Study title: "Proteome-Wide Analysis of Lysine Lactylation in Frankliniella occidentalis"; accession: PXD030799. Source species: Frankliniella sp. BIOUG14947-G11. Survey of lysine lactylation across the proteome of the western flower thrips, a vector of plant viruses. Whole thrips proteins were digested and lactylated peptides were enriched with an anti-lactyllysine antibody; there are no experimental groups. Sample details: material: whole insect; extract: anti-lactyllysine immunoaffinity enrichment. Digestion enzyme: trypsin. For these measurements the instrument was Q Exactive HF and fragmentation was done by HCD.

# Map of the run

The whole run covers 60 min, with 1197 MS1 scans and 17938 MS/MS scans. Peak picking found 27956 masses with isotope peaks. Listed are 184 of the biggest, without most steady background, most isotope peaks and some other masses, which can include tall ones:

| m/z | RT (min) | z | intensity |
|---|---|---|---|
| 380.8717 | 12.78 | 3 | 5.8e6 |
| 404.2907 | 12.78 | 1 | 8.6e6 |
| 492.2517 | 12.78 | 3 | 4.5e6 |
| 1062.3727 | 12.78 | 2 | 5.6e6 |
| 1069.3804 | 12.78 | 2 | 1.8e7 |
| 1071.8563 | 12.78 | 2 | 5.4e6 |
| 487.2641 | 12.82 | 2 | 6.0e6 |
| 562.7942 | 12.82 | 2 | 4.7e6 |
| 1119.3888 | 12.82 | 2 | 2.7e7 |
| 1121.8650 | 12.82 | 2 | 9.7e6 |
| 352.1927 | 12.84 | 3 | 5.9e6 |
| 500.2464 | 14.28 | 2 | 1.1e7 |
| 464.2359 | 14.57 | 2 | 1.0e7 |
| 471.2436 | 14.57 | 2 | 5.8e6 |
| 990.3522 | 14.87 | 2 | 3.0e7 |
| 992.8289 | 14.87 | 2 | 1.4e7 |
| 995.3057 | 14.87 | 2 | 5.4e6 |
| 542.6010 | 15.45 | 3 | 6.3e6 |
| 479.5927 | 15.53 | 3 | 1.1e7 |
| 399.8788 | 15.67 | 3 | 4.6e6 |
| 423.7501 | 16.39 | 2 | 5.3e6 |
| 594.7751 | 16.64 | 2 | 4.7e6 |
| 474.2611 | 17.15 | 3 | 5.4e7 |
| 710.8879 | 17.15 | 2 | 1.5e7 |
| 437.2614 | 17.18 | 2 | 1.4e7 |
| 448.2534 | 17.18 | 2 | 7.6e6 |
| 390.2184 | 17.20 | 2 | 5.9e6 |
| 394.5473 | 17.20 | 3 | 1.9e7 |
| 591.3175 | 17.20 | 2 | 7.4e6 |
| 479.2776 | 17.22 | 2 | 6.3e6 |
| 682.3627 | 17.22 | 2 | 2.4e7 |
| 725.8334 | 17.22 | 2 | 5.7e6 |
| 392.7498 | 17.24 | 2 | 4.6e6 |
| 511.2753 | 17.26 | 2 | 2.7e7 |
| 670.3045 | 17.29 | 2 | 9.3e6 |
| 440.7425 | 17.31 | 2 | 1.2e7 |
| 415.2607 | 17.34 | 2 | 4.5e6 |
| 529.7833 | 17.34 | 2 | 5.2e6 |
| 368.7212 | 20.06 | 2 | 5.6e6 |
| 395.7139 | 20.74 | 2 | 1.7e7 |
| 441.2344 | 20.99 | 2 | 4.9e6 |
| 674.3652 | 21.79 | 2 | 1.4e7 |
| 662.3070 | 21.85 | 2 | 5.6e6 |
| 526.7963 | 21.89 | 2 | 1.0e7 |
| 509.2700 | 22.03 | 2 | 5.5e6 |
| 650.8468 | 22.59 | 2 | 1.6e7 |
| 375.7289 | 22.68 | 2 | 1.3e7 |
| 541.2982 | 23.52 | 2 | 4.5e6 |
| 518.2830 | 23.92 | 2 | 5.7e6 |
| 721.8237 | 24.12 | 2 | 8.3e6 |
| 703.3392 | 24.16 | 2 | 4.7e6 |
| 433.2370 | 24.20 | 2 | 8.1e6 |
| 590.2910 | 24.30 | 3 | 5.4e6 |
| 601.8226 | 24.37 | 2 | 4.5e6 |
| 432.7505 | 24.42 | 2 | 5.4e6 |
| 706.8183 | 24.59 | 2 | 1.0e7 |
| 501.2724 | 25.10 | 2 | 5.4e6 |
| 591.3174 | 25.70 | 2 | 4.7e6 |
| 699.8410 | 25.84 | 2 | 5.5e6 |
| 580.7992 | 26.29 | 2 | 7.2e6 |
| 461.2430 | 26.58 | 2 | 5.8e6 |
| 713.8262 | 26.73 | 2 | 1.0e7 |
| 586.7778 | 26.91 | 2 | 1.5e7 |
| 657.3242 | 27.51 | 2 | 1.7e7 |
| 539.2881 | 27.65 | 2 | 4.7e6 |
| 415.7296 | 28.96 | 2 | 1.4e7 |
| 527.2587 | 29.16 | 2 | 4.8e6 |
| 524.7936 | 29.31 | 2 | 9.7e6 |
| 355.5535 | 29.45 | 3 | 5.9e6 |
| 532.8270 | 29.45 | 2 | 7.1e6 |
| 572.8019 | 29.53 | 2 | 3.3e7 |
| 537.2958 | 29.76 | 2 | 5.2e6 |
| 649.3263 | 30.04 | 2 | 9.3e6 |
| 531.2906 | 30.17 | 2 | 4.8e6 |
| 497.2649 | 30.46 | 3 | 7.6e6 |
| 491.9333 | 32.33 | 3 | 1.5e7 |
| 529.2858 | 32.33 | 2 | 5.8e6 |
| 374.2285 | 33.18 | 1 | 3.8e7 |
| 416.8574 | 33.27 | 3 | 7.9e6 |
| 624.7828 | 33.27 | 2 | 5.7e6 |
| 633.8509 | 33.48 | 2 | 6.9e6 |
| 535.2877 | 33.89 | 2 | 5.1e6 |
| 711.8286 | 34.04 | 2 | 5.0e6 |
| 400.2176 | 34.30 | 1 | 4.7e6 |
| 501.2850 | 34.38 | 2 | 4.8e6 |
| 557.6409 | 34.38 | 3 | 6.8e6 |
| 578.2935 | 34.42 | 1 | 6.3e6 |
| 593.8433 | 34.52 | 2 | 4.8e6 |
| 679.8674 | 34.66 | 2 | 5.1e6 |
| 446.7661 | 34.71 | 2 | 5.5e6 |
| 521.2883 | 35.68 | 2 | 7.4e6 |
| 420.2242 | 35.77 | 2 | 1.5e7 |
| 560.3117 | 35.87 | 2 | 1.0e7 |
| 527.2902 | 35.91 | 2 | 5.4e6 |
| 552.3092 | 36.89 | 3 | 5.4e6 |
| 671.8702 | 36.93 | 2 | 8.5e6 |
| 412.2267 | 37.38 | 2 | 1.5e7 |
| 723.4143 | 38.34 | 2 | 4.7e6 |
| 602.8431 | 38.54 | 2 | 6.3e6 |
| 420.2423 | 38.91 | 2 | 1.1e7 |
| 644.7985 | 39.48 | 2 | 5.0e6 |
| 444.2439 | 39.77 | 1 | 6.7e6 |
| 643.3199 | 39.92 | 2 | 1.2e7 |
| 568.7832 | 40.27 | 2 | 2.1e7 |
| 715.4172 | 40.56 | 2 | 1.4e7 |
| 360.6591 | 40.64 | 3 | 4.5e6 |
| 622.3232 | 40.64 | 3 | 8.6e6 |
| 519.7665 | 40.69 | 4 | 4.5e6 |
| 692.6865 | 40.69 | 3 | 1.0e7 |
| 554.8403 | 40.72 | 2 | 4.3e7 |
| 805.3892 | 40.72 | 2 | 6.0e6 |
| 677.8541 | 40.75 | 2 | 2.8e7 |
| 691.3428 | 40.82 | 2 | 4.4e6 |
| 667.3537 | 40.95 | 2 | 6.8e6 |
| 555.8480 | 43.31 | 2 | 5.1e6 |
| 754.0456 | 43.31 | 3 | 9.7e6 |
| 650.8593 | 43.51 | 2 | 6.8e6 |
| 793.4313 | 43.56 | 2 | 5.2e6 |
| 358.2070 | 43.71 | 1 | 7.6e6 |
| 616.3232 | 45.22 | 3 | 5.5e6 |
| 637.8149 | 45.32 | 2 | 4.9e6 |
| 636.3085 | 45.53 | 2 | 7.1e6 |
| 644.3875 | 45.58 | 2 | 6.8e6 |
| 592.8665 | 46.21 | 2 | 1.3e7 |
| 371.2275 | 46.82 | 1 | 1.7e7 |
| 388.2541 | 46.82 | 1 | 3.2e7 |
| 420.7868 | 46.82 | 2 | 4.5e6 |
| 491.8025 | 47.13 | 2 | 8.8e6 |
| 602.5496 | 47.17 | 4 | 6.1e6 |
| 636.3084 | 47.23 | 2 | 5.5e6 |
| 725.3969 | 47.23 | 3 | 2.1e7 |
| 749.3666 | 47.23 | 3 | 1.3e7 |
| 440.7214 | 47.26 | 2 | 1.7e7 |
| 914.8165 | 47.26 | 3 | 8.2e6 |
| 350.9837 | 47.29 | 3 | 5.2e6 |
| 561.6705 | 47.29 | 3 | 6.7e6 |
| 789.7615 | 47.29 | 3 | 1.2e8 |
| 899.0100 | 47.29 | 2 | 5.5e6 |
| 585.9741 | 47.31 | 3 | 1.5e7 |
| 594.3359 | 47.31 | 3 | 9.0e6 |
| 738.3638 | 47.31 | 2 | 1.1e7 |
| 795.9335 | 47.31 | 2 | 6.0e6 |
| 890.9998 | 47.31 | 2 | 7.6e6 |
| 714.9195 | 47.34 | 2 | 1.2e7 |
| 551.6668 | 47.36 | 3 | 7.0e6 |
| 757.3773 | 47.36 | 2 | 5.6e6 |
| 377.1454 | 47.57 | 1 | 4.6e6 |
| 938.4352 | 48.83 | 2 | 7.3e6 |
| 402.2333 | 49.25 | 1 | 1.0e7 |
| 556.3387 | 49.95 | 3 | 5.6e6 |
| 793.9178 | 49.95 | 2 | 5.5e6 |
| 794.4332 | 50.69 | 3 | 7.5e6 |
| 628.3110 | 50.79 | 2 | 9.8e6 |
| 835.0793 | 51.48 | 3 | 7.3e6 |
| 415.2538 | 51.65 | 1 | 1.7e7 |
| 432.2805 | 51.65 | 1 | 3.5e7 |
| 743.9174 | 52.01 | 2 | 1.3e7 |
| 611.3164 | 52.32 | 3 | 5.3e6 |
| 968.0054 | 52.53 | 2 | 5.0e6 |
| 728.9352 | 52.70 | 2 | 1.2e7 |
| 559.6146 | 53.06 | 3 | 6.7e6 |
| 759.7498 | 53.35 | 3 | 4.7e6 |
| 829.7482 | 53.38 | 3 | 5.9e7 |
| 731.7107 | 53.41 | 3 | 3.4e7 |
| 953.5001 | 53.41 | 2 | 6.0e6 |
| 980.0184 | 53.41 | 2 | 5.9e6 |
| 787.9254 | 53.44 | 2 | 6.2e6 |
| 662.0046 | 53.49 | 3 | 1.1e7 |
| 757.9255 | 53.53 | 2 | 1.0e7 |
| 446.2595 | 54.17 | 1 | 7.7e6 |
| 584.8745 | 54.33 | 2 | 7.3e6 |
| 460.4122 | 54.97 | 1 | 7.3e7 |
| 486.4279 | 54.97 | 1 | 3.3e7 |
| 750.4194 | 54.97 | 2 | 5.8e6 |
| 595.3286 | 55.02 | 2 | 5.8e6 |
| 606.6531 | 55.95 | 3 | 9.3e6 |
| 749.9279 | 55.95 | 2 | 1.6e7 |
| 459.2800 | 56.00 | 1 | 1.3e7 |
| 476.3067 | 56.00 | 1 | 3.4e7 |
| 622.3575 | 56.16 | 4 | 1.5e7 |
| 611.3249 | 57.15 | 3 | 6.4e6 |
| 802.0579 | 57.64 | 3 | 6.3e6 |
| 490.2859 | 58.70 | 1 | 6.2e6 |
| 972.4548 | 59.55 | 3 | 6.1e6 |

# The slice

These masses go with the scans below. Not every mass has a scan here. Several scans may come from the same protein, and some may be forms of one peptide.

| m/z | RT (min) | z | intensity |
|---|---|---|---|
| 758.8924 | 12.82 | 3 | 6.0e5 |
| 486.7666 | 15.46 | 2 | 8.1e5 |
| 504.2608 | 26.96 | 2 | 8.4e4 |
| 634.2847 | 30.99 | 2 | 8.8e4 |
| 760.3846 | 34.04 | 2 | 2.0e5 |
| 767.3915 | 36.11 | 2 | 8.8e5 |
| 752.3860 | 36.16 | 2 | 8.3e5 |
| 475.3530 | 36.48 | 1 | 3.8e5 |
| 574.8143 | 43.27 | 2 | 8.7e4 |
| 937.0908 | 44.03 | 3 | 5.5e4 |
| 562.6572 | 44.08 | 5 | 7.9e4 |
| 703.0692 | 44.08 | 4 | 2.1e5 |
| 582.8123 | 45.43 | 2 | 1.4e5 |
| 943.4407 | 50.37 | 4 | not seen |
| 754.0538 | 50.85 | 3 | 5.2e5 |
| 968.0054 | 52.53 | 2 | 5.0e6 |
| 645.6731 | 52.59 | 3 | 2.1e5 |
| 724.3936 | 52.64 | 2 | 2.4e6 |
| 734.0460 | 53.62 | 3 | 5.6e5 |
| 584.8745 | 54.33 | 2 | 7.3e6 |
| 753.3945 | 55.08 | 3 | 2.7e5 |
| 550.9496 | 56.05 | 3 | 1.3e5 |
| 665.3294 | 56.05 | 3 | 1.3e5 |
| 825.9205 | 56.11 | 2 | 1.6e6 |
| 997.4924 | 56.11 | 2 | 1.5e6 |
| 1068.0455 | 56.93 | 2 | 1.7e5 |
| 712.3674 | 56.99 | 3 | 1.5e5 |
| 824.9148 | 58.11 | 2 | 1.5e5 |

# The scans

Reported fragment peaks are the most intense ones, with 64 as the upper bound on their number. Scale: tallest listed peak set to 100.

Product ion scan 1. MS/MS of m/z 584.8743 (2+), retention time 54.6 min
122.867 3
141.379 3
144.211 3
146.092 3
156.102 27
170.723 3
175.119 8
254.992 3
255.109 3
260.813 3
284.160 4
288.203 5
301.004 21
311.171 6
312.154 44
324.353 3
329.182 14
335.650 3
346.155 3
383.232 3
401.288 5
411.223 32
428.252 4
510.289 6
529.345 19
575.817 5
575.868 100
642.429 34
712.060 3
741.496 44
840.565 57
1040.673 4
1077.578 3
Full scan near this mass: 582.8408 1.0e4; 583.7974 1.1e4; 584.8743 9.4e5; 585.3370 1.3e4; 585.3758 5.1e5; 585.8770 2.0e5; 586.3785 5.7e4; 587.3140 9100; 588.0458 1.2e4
Marked peaks:
175.119  y1
288.203  y2
401.288  y3
529.345  y4
642.429  y5
741.496  y6
840.565  y7
1040.673  y8
329.182  b2
428.252  b3
311.171  b2-H2O
312.154  b2-NH3
411.223  b3-NH3
510.289  b4-NH3
575.868  precursor-H2O²⁺
Candidate: QK[Lactyl]VVLQLLR - strong
From: Allergen Cr-PI-like (LOC113204018, A0A6J1S6G5, Frankliniella occidentalis)

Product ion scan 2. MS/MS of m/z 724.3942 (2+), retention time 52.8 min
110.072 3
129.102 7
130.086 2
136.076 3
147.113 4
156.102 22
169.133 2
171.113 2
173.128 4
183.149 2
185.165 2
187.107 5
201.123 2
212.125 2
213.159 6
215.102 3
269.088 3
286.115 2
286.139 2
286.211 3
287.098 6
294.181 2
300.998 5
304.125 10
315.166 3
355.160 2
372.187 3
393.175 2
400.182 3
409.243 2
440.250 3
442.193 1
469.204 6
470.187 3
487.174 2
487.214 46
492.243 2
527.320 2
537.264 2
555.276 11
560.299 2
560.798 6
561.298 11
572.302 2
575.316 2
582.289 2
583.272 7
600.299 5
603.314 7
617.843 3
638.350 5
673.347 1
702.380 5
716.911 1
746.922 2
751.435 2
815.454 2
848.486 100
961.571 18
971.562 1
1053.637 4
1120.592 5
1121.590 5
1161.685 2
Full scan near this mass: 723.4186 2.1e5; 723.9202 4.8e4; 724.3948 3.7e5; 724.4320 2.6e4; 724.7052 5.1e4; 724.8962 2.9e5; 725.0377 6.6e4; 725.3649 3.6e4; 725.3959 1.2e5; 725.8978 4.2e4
Marked peaks:
147.113  y1
409.243  y3
638.350  y5
751.435  y6
848.486  y7
961.571  y8
1161.685  y9
287.098  b3
487.214  b4
600.299  b5
129.102  y1-H2O
130.086  y1-NH3
269.088  b3-H2O
469.204  b4-H2O
470.187  b4-NH3
582.289  b5-H2O
583.272  b5-NH3
572.302  a5
315.166  NK[Lactyl] internal
372.187  GNK[Lactyl] internal
393.175  TQY internal
440.250  PITQ internal
492.243  TQYV internal
603.314  PITQY internal
702.380  PITQYV internal
136.076  immonium Y
Candidate: DGNK[Lactyl]IPITQYVK - strong
From: a variant or close relative of Allergen Cr-PI-like (LOC113204018, A0A6J1S6G5, Frankliniella occidentalis)

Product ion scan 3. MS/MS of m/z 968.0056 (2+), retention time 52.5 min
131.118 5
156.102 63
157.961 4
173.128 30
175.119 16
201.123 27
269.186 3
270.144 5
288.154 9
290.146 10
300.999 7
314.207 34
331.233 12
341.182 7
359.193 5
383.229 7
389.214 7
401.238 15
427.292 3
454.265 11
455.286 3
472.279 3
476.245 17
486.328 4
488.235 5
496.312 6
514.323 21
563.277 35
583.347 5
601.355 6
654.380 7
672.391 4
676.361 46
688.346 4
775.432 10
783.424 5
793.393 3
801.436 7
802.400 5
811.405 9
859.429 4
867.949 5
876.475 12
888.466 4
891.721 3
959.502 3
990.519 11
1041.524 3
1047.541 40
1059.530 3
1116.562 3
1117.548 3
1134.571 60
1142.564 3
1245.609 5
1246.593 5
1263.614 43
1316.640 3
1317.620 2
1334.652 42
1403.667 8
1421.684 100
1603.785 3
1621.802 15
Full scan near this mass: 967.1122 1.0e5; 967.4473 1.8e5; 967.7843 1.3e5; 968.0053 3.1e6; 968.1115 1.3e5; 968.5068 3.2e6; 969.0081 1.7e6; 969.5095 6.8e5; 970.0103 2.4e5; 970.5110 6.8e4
Marked peaks:
175.119  y1
290.146  y2
389.214  y3
476.245  y4
563.277  y5
676.361  y6
775.432  y7
876.475  y8
990.519  y9
1047.541  y10
1134.571  y11
1263.614  y12
1334.652  y13
1421.684  y14
1621.802  y15
811.405  y15²⁺
867.949  y16²⁺
201.123  b2
314.207  b3
514.323  b4
601.355  b5
672.391  b6
801.436  b7
888.466  b8
1059.530  b10
1116.562  y11-H2O
1117.548  y11-NH3
1245.609  y12-H2O
1246.593  y12-NH3
1316.640  y13-H2O
1317.620  y13-NH3
1403.667  y14-H2O
1603.785  y15-H2O
802.400  y15-H2O²⁺
859.429  y16-NH3²⁺
496.312  b4-H2O
583.347  b5-H2O
654.380  b6-H2O
783.424  b7-H2O
1041.524  b10-H2O
1142.564  b11-H2O
173.128  a2
486.328  a4
270.144  K[Lactyl]S-H2O internal
288.154  K[Lactyl]S internal
341.182  K[Lactyl]SA-H2O internal
359.193  K[Lactyl]SA internal
383.229  LK[Lactyl]S-H2O internal
401.238  LK[Lactyl]S internal
427.292  LLK[Lactyl] internal
472.279  LK[Lactyl]SA internal
488.235  K[Lactyl]SAE internal
Candidate: SLLK[Lactyl]SAESGNTVLSSVDR - strong
From: a variant or close relative of Allergen Cr-PI-like (LOC113204018, A0A6J1S6G5, Frankliniella occidentalis)

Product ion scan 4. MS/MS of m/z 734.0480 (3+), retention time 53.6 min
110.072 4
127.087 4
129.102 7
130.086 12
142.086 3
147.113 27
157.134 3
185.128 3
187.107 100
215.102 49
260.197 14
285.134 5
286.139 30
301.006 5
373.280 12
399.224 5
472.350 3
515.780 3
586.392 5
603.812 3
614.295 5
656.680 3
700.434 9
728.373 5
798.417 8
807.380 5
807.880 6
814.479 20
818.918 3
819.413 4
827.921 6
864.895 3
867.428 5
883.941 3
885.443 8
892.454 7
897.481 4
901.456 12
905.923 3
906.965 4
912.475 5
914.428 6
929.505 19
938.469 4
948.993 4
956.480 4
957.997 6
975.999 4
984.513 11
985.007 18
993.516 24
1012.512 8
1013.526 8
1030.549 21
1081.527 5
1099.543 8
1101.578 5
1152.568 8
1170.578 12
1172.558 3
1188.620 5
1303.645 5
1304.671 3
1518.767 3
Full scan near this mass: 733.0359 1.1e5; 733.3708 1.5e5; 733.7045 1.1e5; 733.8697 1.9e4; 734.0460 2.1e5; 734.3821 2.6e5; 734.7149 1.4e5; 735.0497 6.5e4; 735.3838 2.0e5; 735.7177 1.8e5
Marked peaks:
147.113  y1
260.197  y2
373.280  y3
472.350  y4
586.392  y5
700.434  y6
814.479  y7
929.505  y8
1030.549  y9
515.780  y9²⁺
1188.620  y11
1303.645  y12
993.516  y17²⁺
215.102  b2
897.481  b7
1012.512  b8
1099.543  b9
1170.578  b10
807.880  b14²⁺
864.895  b15²⁺
914.428  b16²⁺
129.102  y1-H2O
130.086  y1-NH3
912.475  y8-NH3
1013.526  y9-NH3
984.513  y17-H2O²⁺
985.007  y17-NH3²⁺
1081.527  b9-H2O
1152.568  b10-H2O
905.923  b16-NH3²⁺
187.107  a2
728.373  precursor-NH3³⁺
285.134  FH internal
110.072  immonium H
Candidate: DVVIFHK[Carboxymethyl]DSATDNNNVLIK - moderate
From: a variant or close relative of Allergen Cr-PI-like (LOC113204018, A0A6J1S6G5, Frankliniella occidentalis), if the peptide is right

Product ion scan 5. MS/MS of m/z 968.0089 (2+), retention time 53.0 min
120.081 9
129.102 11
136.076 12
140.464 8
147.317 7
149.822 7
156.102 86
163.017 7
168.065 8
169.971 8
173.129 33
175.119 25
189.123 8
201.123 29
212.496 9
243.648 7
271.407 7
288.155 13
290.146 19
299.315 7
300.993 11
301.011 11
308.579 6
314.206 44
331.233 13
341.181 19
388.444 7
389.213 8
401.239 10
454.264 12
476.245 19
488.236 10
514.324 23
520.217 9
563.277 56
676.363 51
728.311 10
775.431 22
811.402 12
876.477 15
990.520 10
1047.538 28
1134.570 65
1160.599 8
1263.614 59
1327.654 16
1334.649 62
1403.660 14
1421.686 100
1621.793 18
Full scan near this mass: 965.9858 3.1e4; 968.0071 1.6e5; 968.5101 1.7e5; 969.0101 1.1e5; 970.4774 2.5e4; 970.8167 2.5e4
Same precursor as scan 3. The peaks in common include scan 3's y9, y10, y11, y12, y13, y14, y15 and y15²⁺.
Marked peaks:
175.119  y1
290.146  y2
389.213  y3
476.245  y4
563.277  y5
676.363  y6
775.431  y7
876.477  y8
990.520  y9
1047.538  y10
1134.570  y11
1263.614  y12
1334.649  y13
1421.686  y14
1621.793  y15
811.402  y15²⁺
201.123  b2
314.206  b3
514.324  b4
1403.660  y14-H2O
173.129  a2
288.155  K[Lactyl]S internal
401.239  LK[Lactyl]S internal
488.236  K[Lactyl]SAE internal
Candidate: SLLK[Lactyl]SAESGNTVLSSVDR - strong
From: a variant or close relative of Allergen Cr-PI-like (LOC113204018, A0A6J1S6G5, Frankliniella occidentalis)

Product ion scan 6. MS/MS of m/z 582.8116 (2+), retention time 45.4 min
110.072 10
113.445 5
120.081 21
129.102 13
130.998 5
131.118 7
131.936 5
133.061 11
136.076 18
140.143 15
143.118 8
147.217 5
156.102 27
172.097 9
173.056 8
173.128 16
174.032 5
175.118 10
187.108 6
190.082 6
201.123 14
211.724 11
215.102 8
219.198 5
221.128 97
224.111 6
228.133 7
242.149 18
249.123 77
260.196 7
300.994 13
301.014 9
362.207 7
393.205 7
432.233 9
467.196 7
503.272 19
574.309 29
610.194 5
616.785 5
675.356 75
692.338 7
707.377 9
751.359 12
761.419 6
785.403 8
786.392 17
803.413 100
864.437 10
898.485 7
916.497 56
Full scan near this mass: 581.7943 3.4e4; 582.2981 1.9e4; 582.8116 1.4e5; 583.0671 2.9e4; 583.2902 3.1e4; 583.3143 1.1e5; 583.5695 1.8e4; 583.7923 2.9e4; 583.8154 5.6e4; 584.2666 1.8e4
Marked peaks:
175.118  y1
432.233  y3
503.272  y4
574.309  y5
675.356  y6
803.413  y7
916.497  y8
249.123  b2
362.207  b3
785.403  y7-H2O
786.392  y7-NH3
393.205  y7-H2O²⁺
898.485  y8-H2O
221.128  a2
242.149  IQ internal
120.081  immonium F
Candidate: TFIQTAAWAR - very strong
From: a variant or close relative of Allergen Cr-PI-like (LOC113204018, A0A6J1S6G5, Frankliniella occidentalis)

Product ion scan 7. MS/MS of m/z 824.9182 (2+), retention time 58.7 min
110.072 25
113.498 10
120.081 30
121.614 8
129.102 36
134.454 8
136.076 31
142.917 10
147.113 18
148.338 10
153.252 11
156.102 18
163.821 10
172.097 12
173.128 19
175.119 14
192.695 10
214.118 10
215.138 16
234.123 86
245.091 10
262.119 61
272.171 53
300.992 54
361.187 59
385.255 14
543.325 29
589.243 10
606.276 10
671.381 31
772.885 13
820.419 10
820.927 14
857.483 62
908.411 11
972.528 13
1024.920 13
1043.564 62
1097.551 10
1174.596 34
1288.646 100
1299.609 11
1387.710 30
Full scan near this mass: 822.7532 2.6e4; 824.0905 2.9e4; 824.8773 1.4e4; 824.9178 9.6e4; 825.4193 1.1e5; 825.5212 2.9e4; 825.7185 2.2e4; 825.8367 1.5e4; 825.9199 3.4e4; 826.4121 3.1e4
Marked peaks:
175.119  y1
272.171  y2
385.255  y3
543.325  y5
671.381  y6
857.483  y7
1043.564  y8
1174.596  y9
1288.646  y10
1387.710  y11
262.119  b2
361.187  b3
606.276  b5
245.091  b2-NH3
589.243  b5-NH3
234.123  a2
214.118  VN internal
215.138  TL internal
120.081  immonium F
Candidate: NFVNMWK[Carboxymethyl]QGTLPR - moderate
From: Allergen Cr-PI-like (LOC113204018, A0A6J1S6G5, Frankliniella occidentalis), if the peptide is right

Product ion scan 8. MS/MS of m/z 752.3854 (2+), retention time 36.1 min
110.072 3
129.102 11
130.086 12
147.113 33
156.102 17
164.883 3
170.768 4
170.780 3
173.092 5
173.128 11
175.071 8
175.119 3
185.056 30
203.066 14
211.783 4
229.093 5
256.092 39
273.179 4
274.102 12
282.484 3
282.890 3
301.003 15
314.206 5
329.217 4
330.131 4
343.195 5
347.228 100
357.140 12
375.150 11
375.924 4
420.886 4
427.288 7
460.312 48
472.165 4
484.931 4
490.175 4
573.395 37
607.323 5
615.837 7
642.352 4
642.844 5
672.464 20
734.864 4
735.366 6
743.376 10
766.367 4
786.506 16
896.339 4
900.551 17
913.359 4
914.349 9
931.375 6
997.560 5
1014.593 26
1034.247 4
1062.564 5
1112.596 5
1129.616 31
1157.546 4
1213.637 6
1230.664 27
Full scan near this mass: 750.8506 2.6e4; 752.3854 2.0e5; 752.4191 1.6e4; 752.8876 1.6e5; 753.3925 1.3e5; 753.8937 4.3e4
Marked peaks:
147.113  y1
347.228  y2
460.312  y3
573.395  y4
672.464  y5
786.506  y6
900.551  y7
1014.593  y8
1129.616  y9
1230.664  y10
615.837  y10²⁺
203.066  b2
274.102  b3
375.150  b4
490.175  b5
931.375  b9
1157.546  b11
129.102  y1-H2O
130.086  y1-NH3
329.217  y2-H2O
997.560  y8-NH3
1112.596  y9-NH3
1213.637  y10-NH3
607.323  y10-NH3²⁺
642.352  y11-H2O²⁺
642.844  y11-NH3²⁺
185.056  b2-H2O
256.092  b3-H2O
357.140  b4-H2O
472.165  b5-H2O
913.359  b9-H2O
914.349  b9-NH3
175.071  a2
743.376  precursor-H2O²⁺
173.092  AT internal
229.093  NN internal
314.206  IK[Lactyl] internal
427.288  LIK[Lactyl] internal
Candidate: DSATDNNNVLIK[Lactyl]K - strong
From: a variant or close relative of Allergen Cr-PI-like (LOC113204018, A0A6J1S6G5, Frankliniella occidentalis)

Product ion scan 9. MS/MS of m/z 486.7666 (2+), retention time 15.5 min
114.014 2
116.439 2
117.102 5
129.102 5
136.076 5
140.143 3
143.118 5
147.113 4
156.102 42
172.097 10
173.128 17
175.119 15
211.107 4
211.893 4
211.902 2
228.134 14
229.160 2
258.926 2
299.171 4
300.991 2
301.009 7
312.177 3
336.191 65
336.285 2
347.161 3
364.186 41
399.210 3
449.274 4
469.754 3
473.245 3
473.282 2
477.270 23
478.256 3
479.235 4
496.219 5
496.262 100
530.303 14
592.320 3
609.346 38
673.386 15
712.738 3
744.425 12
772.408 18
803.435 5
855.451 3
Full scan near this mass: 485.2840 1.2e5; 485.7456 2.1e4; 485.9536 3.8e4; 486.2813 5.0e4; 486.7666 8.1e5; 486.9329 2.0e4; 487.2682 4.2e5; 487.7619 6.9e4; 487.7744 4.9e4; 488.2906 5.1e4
Marked peaks:
175.119  y1
312.177  y2
399.210  y3
496.262  y4
609.346  y5
772.408  y6
364.186  b2
477.270  b3
479.235  y4-NH3
592.320  y5-NH3
347.161  b2-NH3
173.128  a1
336.191  a2
449.274  a3
478.256  precursor-NH3²⁺
136.076  immonium Y
Candidate: K[Lactyl]YIPSHR - strong
From: a variant or close relative of Allergen Cr-PI-like (LOC113204018, A0A6J1S6G5, Frankliniella occidentalis)

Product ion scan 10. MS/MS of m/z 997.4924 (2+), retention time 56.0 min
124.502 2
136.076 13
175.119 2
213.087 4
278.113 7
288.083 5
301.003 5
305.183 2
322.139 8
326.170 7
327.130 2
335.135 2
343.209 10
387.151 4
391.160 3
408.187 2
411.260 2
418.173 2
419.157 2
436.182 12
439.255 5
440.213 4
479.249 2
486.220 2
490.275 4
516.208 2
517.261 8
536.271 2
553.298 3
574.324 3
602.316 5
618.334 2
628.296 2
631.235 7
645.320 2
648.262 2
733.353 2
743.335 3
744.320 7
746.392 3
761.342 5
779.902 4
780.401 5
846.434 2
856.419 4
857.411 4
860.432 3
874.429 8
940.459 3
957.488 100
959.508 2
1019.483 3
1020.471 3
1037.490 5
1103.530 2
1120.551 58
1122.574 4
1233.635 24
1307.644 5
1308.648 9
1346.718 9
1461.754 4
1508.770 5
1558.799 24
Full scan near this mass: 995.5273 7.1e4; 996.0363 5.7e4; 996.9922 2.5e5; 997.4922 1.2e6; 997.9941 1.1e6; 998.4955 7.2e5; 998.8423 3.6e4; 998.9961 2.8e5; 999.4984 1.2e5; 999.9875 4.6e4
Marked peaks:
175.119  y1
343.209  y3
490.275  y4
618.334  y5
746.392  y7
860.432  y8
957.488  y9
479.249  y9²⁺
1120.551  y10
1233.635  y11
1346.718  y12
1461.754  y13
1558.799  y14
779.902  y14²⁺
322.139  b3
436.182  b4
648.262  b6
761.342  b7
874.429  b8
1037.490  b9
940.459  y9-NH3
1103.530  y10-NH3
418.173  b4-H2O
419.157  b4-NH3
516.208  b5-NH3
631.235  b6-NH3
743.335  b7-H2O
744.320  b7-NH3
856.419  b8-H2O
1019.483  b9-H2O
1020.471  b9-NH3
408.187  a4
733.353  a7
846.434  a8
213.087  PD internal
278.113  YN internal
326.170  PDL internal
327.130  NPD internal
335.135  GYN internal
439.255  PDLL internal
440.213  NPDL internal
602.316  PDLLY internal
136.076  immonium Y
780.401  y14²⁺ 13C
Candidate: TGYNPDLLYPNGAQFPAR - very strong
From: Allergen Cr-PI-like (LOC113204018, A0A6J1S6G5, Frankliniella occidentalis)

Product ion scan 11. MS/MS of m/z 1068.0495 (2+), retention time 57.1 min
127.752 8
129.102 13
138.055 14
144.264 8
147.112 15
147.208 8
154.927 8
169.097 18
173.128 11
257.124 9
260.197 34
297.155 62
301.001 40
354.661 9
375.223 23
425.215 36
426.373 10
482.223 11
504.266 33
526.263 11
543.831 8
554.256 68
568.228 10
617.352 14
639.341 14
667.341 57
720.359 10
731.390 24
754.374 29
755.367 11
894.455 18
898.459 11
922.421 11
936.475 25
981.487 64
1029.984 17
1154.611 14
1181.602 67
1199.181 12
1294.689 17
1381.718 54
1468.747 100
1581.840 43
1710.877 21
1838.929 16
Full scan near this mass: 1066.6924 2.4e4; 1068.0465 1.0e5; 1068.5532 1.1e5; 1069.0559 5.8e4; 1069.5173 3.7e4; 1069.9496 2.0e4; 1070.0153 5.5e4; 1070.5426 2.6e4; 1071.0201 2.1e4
Marked peaks:
147.112  y1
260.197  y2
375.223  y3
504.266  y4
617.352  y5
731.390  y6
894.455  y7
981.487  y8
1181.602  y9
1294.689  y10
1381.718  y11
1468.747  y12
1581.840  y13
1710.877  y14
1838.929  y15
169.097  b2
297.155  b3
425.215  b4
554.256  b5
667.341  b6
754.374  b7
1154.611  b10
129.102  y1-H2O
936.475  b9-H2O
526.263  a5
639.341  a6
257.124  QQ internal
Candidate: PAQQEISSIK[Lactyl]SYNIEDLK - strong
From: a variant or close relative of Allergen Cr-PI-like (LOC113204018, A0A6J1S6G5, Frankliniella occidentalis)

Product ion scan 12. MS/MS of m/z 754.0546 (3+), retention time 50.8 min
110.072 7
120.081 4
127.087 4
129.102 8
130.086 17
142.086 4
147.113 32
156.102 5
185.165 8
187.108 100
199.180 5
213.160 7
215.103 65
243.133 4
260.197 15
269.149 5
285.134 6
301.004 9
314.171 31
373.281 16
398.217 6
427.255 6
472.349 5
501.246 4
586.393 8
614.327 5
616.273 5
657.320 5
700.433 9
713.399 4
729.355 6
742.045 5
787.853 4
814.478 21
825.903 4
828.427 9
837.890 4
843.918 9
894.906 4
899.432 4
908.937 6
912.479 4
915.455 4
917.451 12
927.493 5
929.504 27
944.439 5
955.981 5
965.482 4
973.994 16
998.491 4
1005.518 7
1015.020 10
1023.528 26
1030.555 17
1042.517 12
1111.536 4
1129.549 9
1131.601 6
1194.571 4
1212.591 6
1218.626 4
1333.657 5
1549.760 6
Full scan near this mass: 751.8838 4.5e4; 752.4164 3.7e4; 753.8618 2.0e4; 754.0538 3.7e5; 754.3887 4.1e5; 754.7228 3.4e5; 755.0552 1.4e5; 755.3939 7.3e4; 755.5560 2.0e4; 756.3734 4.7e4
Marked peaks:
147.113  y1
260.197  y2
373.281  y3
472.349  y4
586.393  y5
700.433  y6
814.478  y7
929.504  y8
1030.555  y9
1131.601  y10
1218.626  y11
1333.657  y12
215.103  b2
314.171  b3
427.255  b4
129.102  y1-H2O
130.086  y1-NH3
912.479  y8-NH3
187.108  a2
185.165  VI-CO internal
213.160  VI internal
285.134  FH internal
398.217  IFH internal
110.072  immonium H
120.081  immonium F
Candidate: DVVIFHK[hydroxyisobutyryl]DSTTDNNNVLIK via the M+2 peak - strong
From: a variant or close relative of Allergen Cr-PI-like (LOC113204018, A0A6J1S6G5, Frankliniella occidentalis)

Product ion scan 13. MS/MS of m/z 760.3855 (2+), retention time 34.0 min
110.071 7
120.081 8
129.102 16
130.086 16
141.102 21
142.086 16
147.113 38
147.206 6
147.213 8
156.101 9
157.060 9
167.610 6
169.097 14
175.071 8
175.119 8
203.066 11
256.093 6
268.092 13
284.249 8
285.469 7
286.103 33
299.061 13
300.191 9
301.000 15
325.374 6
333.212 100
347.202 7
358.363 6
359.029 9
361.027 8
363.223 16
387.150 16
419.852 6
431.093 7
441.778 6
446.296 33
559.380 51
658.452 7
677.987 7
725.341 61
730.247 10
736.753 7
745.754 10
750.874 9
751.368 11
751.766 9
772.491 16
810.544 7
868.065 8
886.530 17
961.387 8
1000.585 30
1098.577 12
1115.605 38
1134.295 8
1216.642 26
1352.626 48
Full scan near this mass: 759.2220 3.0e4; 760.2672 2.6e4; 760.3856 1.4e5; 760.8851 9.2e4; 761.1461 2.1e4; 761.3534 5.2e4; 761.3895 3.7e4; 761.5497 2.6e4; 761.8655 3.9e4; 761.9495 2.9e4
Marked peaks:
147.113  y1
333.212  y2
446.296  y3
559.380  y4
658.452  y5
772.491  y6
886.530  y7
1000.585  y8
1115.605  y9
1216.642  y10
203.066  b2
961.387  b9
129.102  y1-H2O
130.086  y1-NH3
1098.577  y9-NH3
286.103  b3-H2O
387.150  b4-H2O
175.071  a2
751.368  precursor-H2O²⁺
300.191  IK[Carboxymethyl] internal
Candidate: DSTTDNNNVLIK[Carboxymethyl]K - moderate
From: a variant or close relative of Allergen Cr-PI-like (LOC113204018, A0A6J1S6G5, Frankliniella occidentalis), if the peptide is right

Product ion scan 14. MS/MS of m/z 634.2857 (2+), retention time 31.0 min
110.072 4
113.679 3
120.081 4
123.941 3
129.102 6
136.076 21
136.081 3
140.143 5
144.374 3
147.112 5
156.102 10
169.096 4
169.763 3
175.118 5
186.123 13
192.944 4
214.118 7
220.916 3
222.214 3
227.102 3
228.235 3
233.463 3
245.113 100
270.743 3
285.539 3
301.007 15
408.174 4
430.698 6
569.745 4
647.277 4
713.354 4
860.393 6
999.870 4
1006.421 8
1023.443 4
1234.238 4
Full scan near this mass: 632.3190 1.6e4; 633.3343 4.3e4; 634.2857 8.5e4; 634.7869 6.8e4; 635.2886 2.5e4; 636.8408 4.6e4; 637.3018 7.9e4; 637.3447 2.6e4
Marked peaks:
245.113  y2
408.174  y3
214.118  b2
713.354  b6
860.393  b7
430.698  b7²⁺
1023.443  b8
227.102  y2-H2O
1006.421  b8-NH3
186.123  a2
136.076  immonium Y
Candidate: NVGQK[Lactyl]NM[Oxidation]YPE - weak
From: Allergen Cr-PI-like (LOC113204018, A0A6J1S6G5, Frankliniella occidentalis), if the peptide is right

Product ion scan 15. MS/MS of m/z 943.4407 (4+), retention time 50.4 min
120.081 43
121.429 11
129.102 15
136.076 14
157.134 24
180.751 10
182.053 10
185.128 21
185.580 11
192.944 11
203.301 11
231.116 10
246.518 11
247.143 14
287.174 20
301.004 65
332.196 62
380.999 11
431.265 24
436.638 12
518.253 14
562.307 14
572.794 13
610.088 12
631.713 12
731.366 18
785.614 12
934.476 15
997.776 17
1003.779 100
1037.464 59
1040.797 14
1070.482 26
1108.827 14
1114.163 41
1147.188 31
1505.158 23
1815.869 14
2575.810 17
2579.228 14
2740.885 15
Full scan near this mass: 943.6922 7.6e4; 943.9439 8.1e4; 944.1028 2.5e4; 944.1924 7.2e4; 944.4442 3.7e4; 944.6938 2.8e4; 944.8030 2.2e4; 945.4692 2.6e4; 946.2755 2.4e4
Marked peaks:
731.366  y12²⁺
1505.158  y25²⁺
1003.779  y25³⁺
1037.464  y26³⁺
1070.482  y27³⁺
1114.163  y28³⁺
1147.188  y29³⁺
185.128  b2
332.196  b3
431.265  b4
562.307  b5
129.102  y1-H2O
157.134  a2
231.116  VM internal
247.143  FV internal
120.081  immonium F
136.076  immonium Y
Candidate: ALFVMVTPYGADEHEHADYYHSEK[Lactyl]VNYQTGVK - very weak; or ALFVMVTPYGADEHEHADYYHSEKVNYQTGVK[Lactyl] - very weak
Too few site-determining ions to place the modification firmly.
From: a variant or close relative of Allergen Cr-PI-like (LOC113204018, A0A6J1S6G5, Frankliniella occidentalis), if the peptide is right

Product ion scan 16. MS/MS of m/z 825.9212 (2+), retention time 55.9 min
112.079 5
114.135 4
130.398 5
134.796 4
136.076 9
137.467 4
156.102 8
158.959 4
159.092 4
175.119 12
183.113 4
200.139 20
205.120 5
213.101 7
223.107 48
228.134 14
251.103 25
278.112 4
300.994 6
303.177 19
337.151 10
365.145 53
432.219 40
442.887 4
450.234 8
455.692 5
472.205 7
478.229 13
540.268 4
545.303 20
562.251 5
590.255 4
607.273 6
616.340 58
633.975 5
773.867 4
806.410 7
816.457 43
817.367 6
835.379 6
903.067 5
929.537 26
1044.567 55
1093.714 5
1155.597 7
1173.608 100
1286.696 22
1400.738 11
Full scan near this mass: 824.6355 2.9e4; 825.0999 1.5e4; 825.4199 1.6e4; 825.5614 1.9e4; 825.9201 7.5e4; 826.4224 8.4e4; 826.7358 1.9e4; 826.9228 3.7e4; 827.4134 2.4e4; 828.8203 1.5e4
Marked peaks:
175.119  y1
303.177  y2
432.219  y3
545.303  y4
616.340  y5
816.457  y6
929.537  y7
1044.567  y8
1173.608  y9
1286.696  y10
1400.738  y11
251.103  b2
365.145  b3
478.229  b4
607.273  b5
835.379  b7
1155.597  y9-H2O
817.367  b7-H2O
223.107  a2
337.151  a3
450.234  a4
200.139  NI-CO internal
228.134  NI internal
278.112  YN internal
472.205  NIED internal
136.076  immonium Y
Candidate: SYNIEDLK[Lactyl]AIEQR - strong
From: Allergen Cr-PI-like (LOC113204018, A0A6J1S6G5, Frankliniella occidentalis)

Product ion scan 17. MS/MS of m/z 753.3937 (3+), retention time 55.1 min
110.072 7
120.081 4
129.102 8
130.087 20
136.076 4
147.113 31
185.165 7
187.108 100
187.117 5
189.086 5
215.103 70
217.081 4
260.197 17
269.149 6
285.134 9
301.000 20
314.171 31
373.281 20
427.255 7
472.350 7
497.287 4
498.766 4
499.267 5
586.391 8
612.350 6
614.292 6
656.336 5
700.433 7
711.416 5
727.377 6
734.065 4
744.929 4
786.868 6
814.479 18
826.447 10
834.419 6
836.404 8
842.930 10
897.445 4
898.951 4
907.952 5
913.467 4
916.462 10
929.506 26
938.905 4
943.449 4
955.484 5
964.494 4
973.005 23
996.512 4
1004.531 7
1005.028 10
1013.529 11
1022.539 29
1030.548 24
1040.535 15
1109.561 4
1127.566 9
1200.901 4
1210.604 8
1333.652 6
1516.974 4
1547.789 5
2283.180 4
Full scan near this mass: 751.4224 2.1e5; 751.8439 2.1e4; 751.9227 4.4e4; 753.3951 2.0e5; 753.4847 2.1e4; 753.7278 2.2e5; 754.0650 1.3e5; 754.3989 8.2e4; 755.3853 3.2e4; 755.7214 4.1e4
Marked peaks:
147.113  y1
260.197  y2
373.281  y3
472.350  y4
586.391  y5
700.433  y6
814.479  y7
929.506  y8
1030.548  y9
1333.652  y12
1547.789  y13
842.930  y14²⁺
916.462  y15²⁺
973.005  y16²⁺
1022.539  y17²⁺
215.103  b2
314.171  b3
427.255  b4
1040.535  b8
1127.566  b9
943.449  b16²⁺
129.102  y1-H2O
130.087  y1-NH3
1013.529  y9-NH3
834.419  y14-NH3²⁺
907.952  y15-NH3²⁺
964.494  y16-NH3²⁺
1109.561  b9-H2O
1210.604  b10-H2O
656.336  b11-H2O²⁺
187.108  a2
189.086  ST internal
217.081  TD internal
285.134  FH internal
497.287  VIFH internal
499.267  FHK[hydroxyisobutyryl] internal
612.350  IFHK[hydroxyisobutyryl] internal
614.292  FHK[hydroxyisobutyryl]D internal
110.072  immonium H
120.081  immonium F
Candidate: DVVIFHK[hydroxyisobutyryl]DSTTDNNNVLIK - strong
From: a variant or close relative of Allergen Cr-PI-like (LOC113204018, A0A6J1S6G5, Frankliniella occidentalis)

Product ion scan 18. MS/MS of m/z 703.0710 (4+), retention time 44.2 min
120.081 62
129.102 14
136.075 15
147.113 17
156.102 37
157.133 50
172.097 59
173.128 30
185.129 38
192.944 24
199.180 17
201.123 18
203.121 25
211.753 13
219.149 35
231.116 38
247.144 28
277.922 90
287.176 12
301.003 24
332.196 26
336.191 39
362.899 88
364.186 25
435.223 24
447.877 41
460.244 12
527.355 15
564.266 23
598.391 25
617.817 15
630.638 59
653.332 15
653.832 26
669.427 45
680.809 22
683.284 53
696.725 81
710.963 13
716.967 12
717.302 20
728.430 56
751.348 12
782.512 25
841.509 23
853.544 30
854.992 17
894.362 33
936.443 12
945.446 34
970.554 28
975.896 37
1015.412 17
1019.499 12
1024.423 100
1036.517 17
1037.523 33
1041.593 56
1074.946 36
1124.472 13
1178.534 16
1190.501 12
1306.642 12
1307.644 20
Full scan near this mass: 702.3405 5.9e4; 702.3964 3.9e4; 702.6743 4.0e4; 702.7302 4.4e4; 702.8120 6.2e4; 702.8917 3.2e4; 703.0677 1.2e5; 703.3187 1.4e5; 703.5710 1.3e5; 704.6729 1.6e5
Marked peaks:
147.113  y1
894.362  y15²⁺
975.896  y16²⁺
1024.423  y17²⁺
683.284  y17³⁺
1074.946  y18²⁺
716.967  y18³⁺
1124.472  y19²⁺
185.129  b2
332.196  b3
129.102  y1-H2O
1015.412  y17-H2O²⁺
157.133  a2
120.081  immonium F
136.075  immonium Y
717.302  y18³⁺ 13C
Candidate: ALFVMVTPYGADEHEHADYYHSEK - strong
From: a variant or close relative of Allergen Cr-PI-like (LOC113204018, A0A6J1S6G5, Frankliniella occidentalis)

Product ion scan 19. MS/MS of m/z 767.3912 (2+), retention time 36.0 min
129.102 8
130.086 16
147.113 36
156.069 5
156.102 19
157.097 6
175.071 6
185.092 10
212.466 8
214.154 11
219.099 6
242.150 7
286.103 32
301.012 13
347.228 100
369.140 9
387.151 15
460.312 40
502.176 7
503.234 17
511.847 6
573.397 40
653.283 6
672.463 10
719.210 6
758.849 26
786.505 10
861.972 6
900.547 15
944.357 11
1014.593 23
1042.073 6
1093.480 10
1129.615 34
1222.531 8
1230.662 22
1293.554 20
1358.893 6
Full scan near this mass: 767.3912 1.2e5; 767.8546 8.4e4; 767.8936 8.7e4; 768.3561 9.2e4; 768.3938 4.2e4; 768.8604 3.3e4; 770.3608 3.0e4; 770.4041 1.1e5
Marked peaks:
147.113  y1
347.228  y2
460.312  y3
573.397  y4
672.463  y5
786.505  y6
900.547  y7
1014.593  y8
1129.615  y9
1230.662  y10
129.102  y1-H2O
130.086  y1-NH3
286.103  b3-H2O
387.151  b4-H2O
502.176  b5-H2O
944.357  b9-NH3
175.071  a2
Candidate: DSTTDNNNVLIK[Lactyl]K - strong
From: a variant or close relative of Allergen Cr-PI-like (LOC113204018, A0A6J1S6G5, Frankliniella occidentalis)

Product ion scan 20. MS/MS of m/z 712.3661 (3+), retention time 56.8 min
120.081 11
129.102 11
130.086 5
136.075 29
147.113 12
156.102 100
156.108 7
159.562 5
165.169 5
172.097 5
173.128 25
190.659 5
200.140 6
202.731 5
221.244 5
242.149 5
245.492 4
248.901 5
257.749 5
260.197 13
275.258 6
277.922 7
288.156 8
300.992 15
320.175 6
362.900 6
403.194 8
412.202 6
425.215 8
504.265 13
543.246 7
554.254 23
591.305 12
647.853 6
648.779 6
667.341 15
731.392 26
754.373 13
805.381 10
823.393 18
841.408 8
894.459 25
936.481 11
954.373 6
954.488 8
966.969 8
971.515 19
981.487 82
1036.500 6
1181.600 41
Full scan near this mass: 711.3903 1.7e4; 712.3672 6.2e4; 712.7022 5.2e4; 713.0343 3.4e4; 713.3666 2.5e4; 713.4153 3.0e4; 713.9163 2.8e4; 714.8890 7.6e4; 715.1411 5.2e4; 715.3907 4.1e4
Same neutral mass as scan 11, in a different charge state and at about the same time. The peaks in common include that scan's b7, y1, y2, y4, y6, y7, y8 and y9.
Marked peaks:
147.113  y1
260.197  y2
504.265  y4
731.392  y6
894.459  y7
981.487  y8
1181.600  y9
591.305  y9²⁺
647.853  y10²⁺
425.215  b4
554.254  b5
667.341  b6
754.373  b7
841.408  b8
954.488  b9
129.102  y1-H2O
130.086  y1-NH3
823.393  b8-H2O
936.481  b9-H2O
288.156  K[Lactyl]S internal
136.075  immonium Y
Candidate: PAQQEISSIK[Lactyl]SYNIEDLK - strong
From: a variant or close relative of Allergen Cr-PI-like (LOC113204018, A0A6J1S6G5, Frankliniella occidentalis)

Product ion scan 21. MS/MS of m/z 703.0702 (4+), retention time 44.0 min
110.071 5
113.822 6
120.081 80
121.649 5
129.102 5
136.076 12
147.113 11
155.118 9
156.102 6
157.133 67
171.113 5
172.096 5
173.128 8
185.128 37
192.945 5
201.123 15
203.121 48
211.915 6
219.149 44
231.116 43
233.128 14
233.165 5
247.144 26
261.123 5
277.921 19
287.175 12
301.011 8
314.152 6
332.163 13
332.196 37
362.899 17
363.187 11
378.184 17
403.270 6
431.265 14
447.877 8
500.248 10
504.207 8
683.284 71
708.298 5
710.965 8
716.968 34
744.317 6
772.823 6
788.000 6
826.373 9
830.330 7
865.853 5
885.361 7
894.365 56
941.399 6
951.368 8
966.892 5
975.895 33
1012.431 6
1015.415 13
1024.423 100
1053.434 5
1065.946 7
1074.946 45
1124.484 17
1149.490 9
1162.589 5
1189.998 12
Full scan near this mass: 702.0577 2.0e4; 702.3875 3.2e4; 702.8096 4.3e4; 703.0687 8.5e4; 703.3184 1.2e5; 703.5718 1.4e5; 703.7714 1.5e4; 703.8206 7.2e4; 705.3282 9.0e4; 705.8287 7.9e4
The same precursor as scan 18 and at about the same time. Shared peaks include that scan's y1, y15²⁺, y16²⁺, y17²⁺, y17³⁺, y18²⁺, y18³⁺ and y19²⁺.
Marked peaks:
147.113  y1
363.187  y3
500.248  y4
826.373  y6
941.399  y7
1012.431  y8
1149.490  y9
708.298  y11²⁺
772.823  y12²⁺
830.330  y13²⁺
865.853  y14²⁺
894.365  y15²⁺
975.895  y16²⁺
1024.423  y17²⁺
683.284  y17³⁺
1074.946  y18²⁺
716.968  y18³⁺
1124.484  y19²⁺
1189.998  y20²⁺
185.128  b2
332.196  b3
431.265  b4
129.102  y1-H2O
885.361  y15-H2O²⁺
966.892  y16-H2O²⁺
1015.415  y17-H2O²⁺
1065.946  y18-H2O²⁺
157.133  a2
403.270  a4
173.128  VT-CO internal
201.123  VT internal
203.121  VM-CO internal
219.149  FV-CO internal
231.116  VM internal
233.128  PY-CO internal
247.144  FV internal
261.123  PY internal
314.152  MVT-H2O internal
332.163  MVT internal
378.184  FVM internal
504.207  PYGAD internal
110.071  immonium H
120.081  immonium F
136.076  immonium Y
Candidate: ALFVMVTPYGADEHEHADYYHSEK - very strong
From: a variant or close relative of Allergen Cr-PI-like (LOC113204018, A0A6J1S6G5, Frankliniella occidentalis)

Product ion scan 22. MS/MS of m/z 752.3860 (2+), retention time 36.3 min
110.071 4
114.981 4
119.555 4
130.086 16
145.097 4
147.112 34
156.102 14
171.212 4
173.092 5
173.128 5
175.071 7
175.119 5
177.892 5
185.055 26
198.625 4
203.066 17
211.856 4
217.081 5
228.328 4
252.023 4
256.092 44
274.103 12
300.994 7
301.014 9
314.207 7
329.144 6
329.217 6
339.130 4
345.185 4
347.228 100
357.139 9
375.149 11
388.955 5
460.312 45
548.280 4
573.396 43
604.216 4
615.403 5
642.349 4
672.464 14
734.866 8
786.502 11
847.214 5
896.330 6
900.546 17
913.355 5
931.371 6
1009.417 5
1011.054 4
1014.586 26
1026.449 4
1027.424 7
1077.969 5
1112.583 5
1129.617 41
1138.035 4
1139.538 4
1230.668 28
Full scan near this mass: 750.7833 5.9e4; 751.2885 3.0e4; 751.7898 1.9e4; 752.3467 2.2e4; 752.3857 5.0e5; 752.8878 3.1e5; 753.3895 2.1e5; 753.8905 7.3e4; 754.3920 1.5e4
Same precursor as scan 8 and at about the same time. Shared peaks include that scan's y3, y4, y5, y6, y7, y8, y9 and y10.
Marked peaks:
147.112  y1
347.228  y2
460.312  y3
573.396  y4
672.464  y5
786.502  y6
900.546  y7
1014.586  y8
1129.617  y9
1230.668  y10
203.066  b2
274.103  b3
375.149  b4
604.216  b6
931.371  b9
130.086  y1-NH3
329.217  y2-H2O
1112.583  y9-NH3
642.349  y11-H2O²⁺
185.055  b2-H2O
256.092  b3-H2O
357.139  b4-H2O
913.355  b9-H2O
1026.449  b10-H2O
1027.424  b10-NH3
1139.538  b11-H2O
175.071  a2
145.097  AT-CO internal
173.092  AT internal
217.081  TD internal
314.207  IK[Lactyl] internal
Candidate: DSATDNNNVLIK[Lactyl]K - strong
From: a variant or close relative of Allergen Cr-PI-like (LOC113204018, A0A6J1S6G5, Frankliniella occidentalis)

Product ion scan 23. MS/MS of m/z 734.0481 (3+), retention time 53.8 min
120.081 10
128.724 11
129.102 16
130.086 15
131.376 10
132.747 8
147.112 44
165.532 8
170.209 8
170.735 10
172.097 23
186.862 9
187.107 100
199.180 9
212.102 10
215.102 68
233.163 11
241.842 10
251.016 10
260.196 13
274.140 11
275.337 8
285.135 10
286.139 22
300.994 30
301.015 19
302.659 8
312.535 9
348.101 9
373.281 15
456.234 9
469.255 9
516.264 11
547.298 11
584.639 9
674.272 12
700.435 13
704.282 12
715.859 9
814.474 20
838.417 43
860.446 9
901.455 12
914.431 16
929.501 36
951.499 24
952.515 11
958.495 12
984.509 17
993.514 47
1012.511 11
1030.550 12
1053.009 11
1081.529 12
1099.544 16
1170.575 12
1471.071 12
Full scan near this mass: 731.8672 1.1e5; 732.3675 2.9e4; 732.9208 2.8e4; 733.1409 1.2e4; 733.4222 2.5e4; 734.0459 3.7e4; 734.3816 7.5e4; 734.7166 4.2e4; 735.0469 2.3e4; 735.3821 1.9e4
Marked peaks:
147.112  y1
260.196  y2
373.281  y3
700.435  y6
814.474  y7
929.501  y8
1030.550  y9
993.514  y17²⁺
215.102  b2
1012.511  b8
1099.544  b9
1170.575  b10
914.431  b16²⁺
129.102  y1-H2O
130.086  y1-NH3
984.509  y17-H2O²⁺
1081.529  b9-H2O
187.107  a2
285.135  FH internal
120.081  immonium F
Candidate: DVVIFHK[Carboxymethyl]DSATDNNNVLIK - moderate
From: a variant or close relative of Allergen Cr-PI-like (LOC113204018, A0A6J1S6G5, Frankliniella occidentalis), if the peptide is right

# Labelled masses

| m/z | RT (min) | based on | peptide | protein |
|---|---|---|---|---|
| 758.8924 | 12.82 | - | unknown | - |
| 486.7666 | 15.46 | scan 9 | K[Lactyl]YIPSHR | a variant or close relative of Allergen Cr-PI-like (A0A6J1S6G5) |
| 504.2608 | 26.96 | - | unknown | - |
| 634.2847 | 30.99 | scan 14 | NVGQK[Lactyl]NM[Oxidation]YPE (only a guess) | Allergen Cr-PI-like (A0A6J1S6G5), if the peptide is right |
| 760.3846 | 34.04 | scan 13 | DSTTDNNNVLIK[Carboxymethyl]K (uncertain) | a variant or close relative of Allergen Cr-PI-like (A0A6J1S6G5), if the peptide is right |
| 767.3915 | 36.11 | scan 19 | DSTTDNNNVLIK[Lactyl]K | a variant or close relative of Allergen Cr-PI-like (A0A6J1S6G5) |
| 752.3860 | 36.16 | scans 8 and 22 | DSATDNNNVLIK[Lactyl]K | a variant or close relative of Allergen Cr-PI-like (A0A6J1S6G5) |
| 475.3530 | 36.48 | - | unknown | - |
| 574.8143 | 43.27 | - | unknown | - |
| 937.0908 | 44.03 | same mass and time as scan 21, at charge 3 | ALFVMVTPYGADEHEHADYYHSEK | a variant or close relative of Allergen Cr-PI-like (A0A6J1S6G5) |
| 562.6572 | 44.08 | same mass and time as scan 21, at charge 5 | ALFVMVTPYGADEHEHADYYHSEK | a variant or close relative of Allergen Cr-PI-like (A0A6J1S6G5) |
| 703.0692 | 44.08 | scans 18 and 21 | ALFVMVTPYGADEHEHADYYHSEK | a variant or close relative of Allergen Cr-PI-like (A0A6J1S6G5) |
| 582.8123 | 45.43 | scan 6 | TFIQTAAWAR | a variant or close relative of Allergen Cr-PI-like (A0A6J1S6G5) |
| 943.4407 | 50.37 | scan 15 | ALFVMVTPYGADEHEHADYYHSEK[Lactyl]VNYQTGVK (only a guess) | a variant or close relative of Allergen Cr-PI-like (A0A6J1S6G5), if the peptide is right |
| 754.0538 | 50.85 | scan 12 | DVVIFHK[hydroxyisobutyryl]DSTTDNNNVLIK via the M+2 peak | a variant or close relative of Allergen Cr-PI-like (A0A6J1S6G5) |
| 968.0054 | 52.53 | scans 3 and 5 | SLLK[Lactyl]SAESGNTVLSSVDR | a variant or close relative of Allergen Cr-PI-like (A0A6J1S6G5) |
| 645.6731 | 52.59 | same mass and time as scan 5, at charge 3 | SLLK[Lactyl]SAESGNTVLSSVDR | a variant or close relative of Allergen Cr-PI-like (A0A6J1S6G5) |
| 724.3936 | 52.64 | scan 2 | DGNK[Lactyl]IPITQYVK | a variant or close relative of Allergen Cr-PI-like (A0A6J1S6G5) |
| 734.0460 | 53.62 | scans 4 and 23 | DVVIFHK[Carboxymethyl]DSATDNNNVLIK (uncertain) | a variant or close relative of Allergen Cr-PI-like (A0A6J1S6G5), if the peptide is right |
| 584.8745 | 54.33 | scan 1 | QK[Lactyl]VVLQLLR | Allergen Cr-PI-like (A0A6J1S6G5) |
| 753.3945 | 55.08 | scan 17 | DVVIFHK[hydroxyisobutyryl]DSTTDNNNVLIK | a variant or close relative of Allergen Cr-PI-like (A0A6J1S6G5) |
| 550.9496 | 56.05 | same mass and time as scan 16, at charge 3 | SYNIEDLK[Lactyl]AIEQR | Allergen Cr-PI-like (A0A6J1S6G5) |
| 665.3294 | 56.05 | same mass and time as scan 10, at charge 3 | TGYNPDLLYPNGAQFPAR | Allergen Cr-PI-like (A0A6J1S6G5) |
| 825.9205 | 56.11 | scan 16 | SYNIEDLK[Lactyl]AIEQR | Allergen Cr-PI-like (A0A6J1S6G5) |
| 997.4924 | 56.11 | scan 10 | TGYNPDLLYPNGAQFPAR | Allergen Cr-PI-like (A0A6J1S6G5) |
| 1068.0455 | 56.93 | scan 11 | PAQQEISSIK[Lactyl]SYNIEDLK | a variant or close relative of Allergen Cr-PI-like (A0A6J1S6G5) |
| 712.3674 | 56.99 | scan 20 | PAQQEISSIK[Lactyl]SYNIEDLK | a variant or close relative of Allergen Cr-PI-like (A0A6J1S6G5) |
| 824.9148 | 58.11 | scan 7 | NFVNMWK[Carboxymethyl]QGTLPR (uncertain) | Allergen Cr-PI-like (A0A6J1S6G5), if the peptide is right |

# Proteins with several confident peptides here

- Scans 1, 2, 3, 5, 6, 8, 9, 10, 11, 12, 16, 17, 18, 19, 20, 21 and 22: 12 peptides of Allergen Cr-PI-like (LOC113204018, A0A6J1S6G5, Frankliniella occidentalis) or of its close relatives. Scans 4, 7, 13, 14, 15 and 23 may belong here too.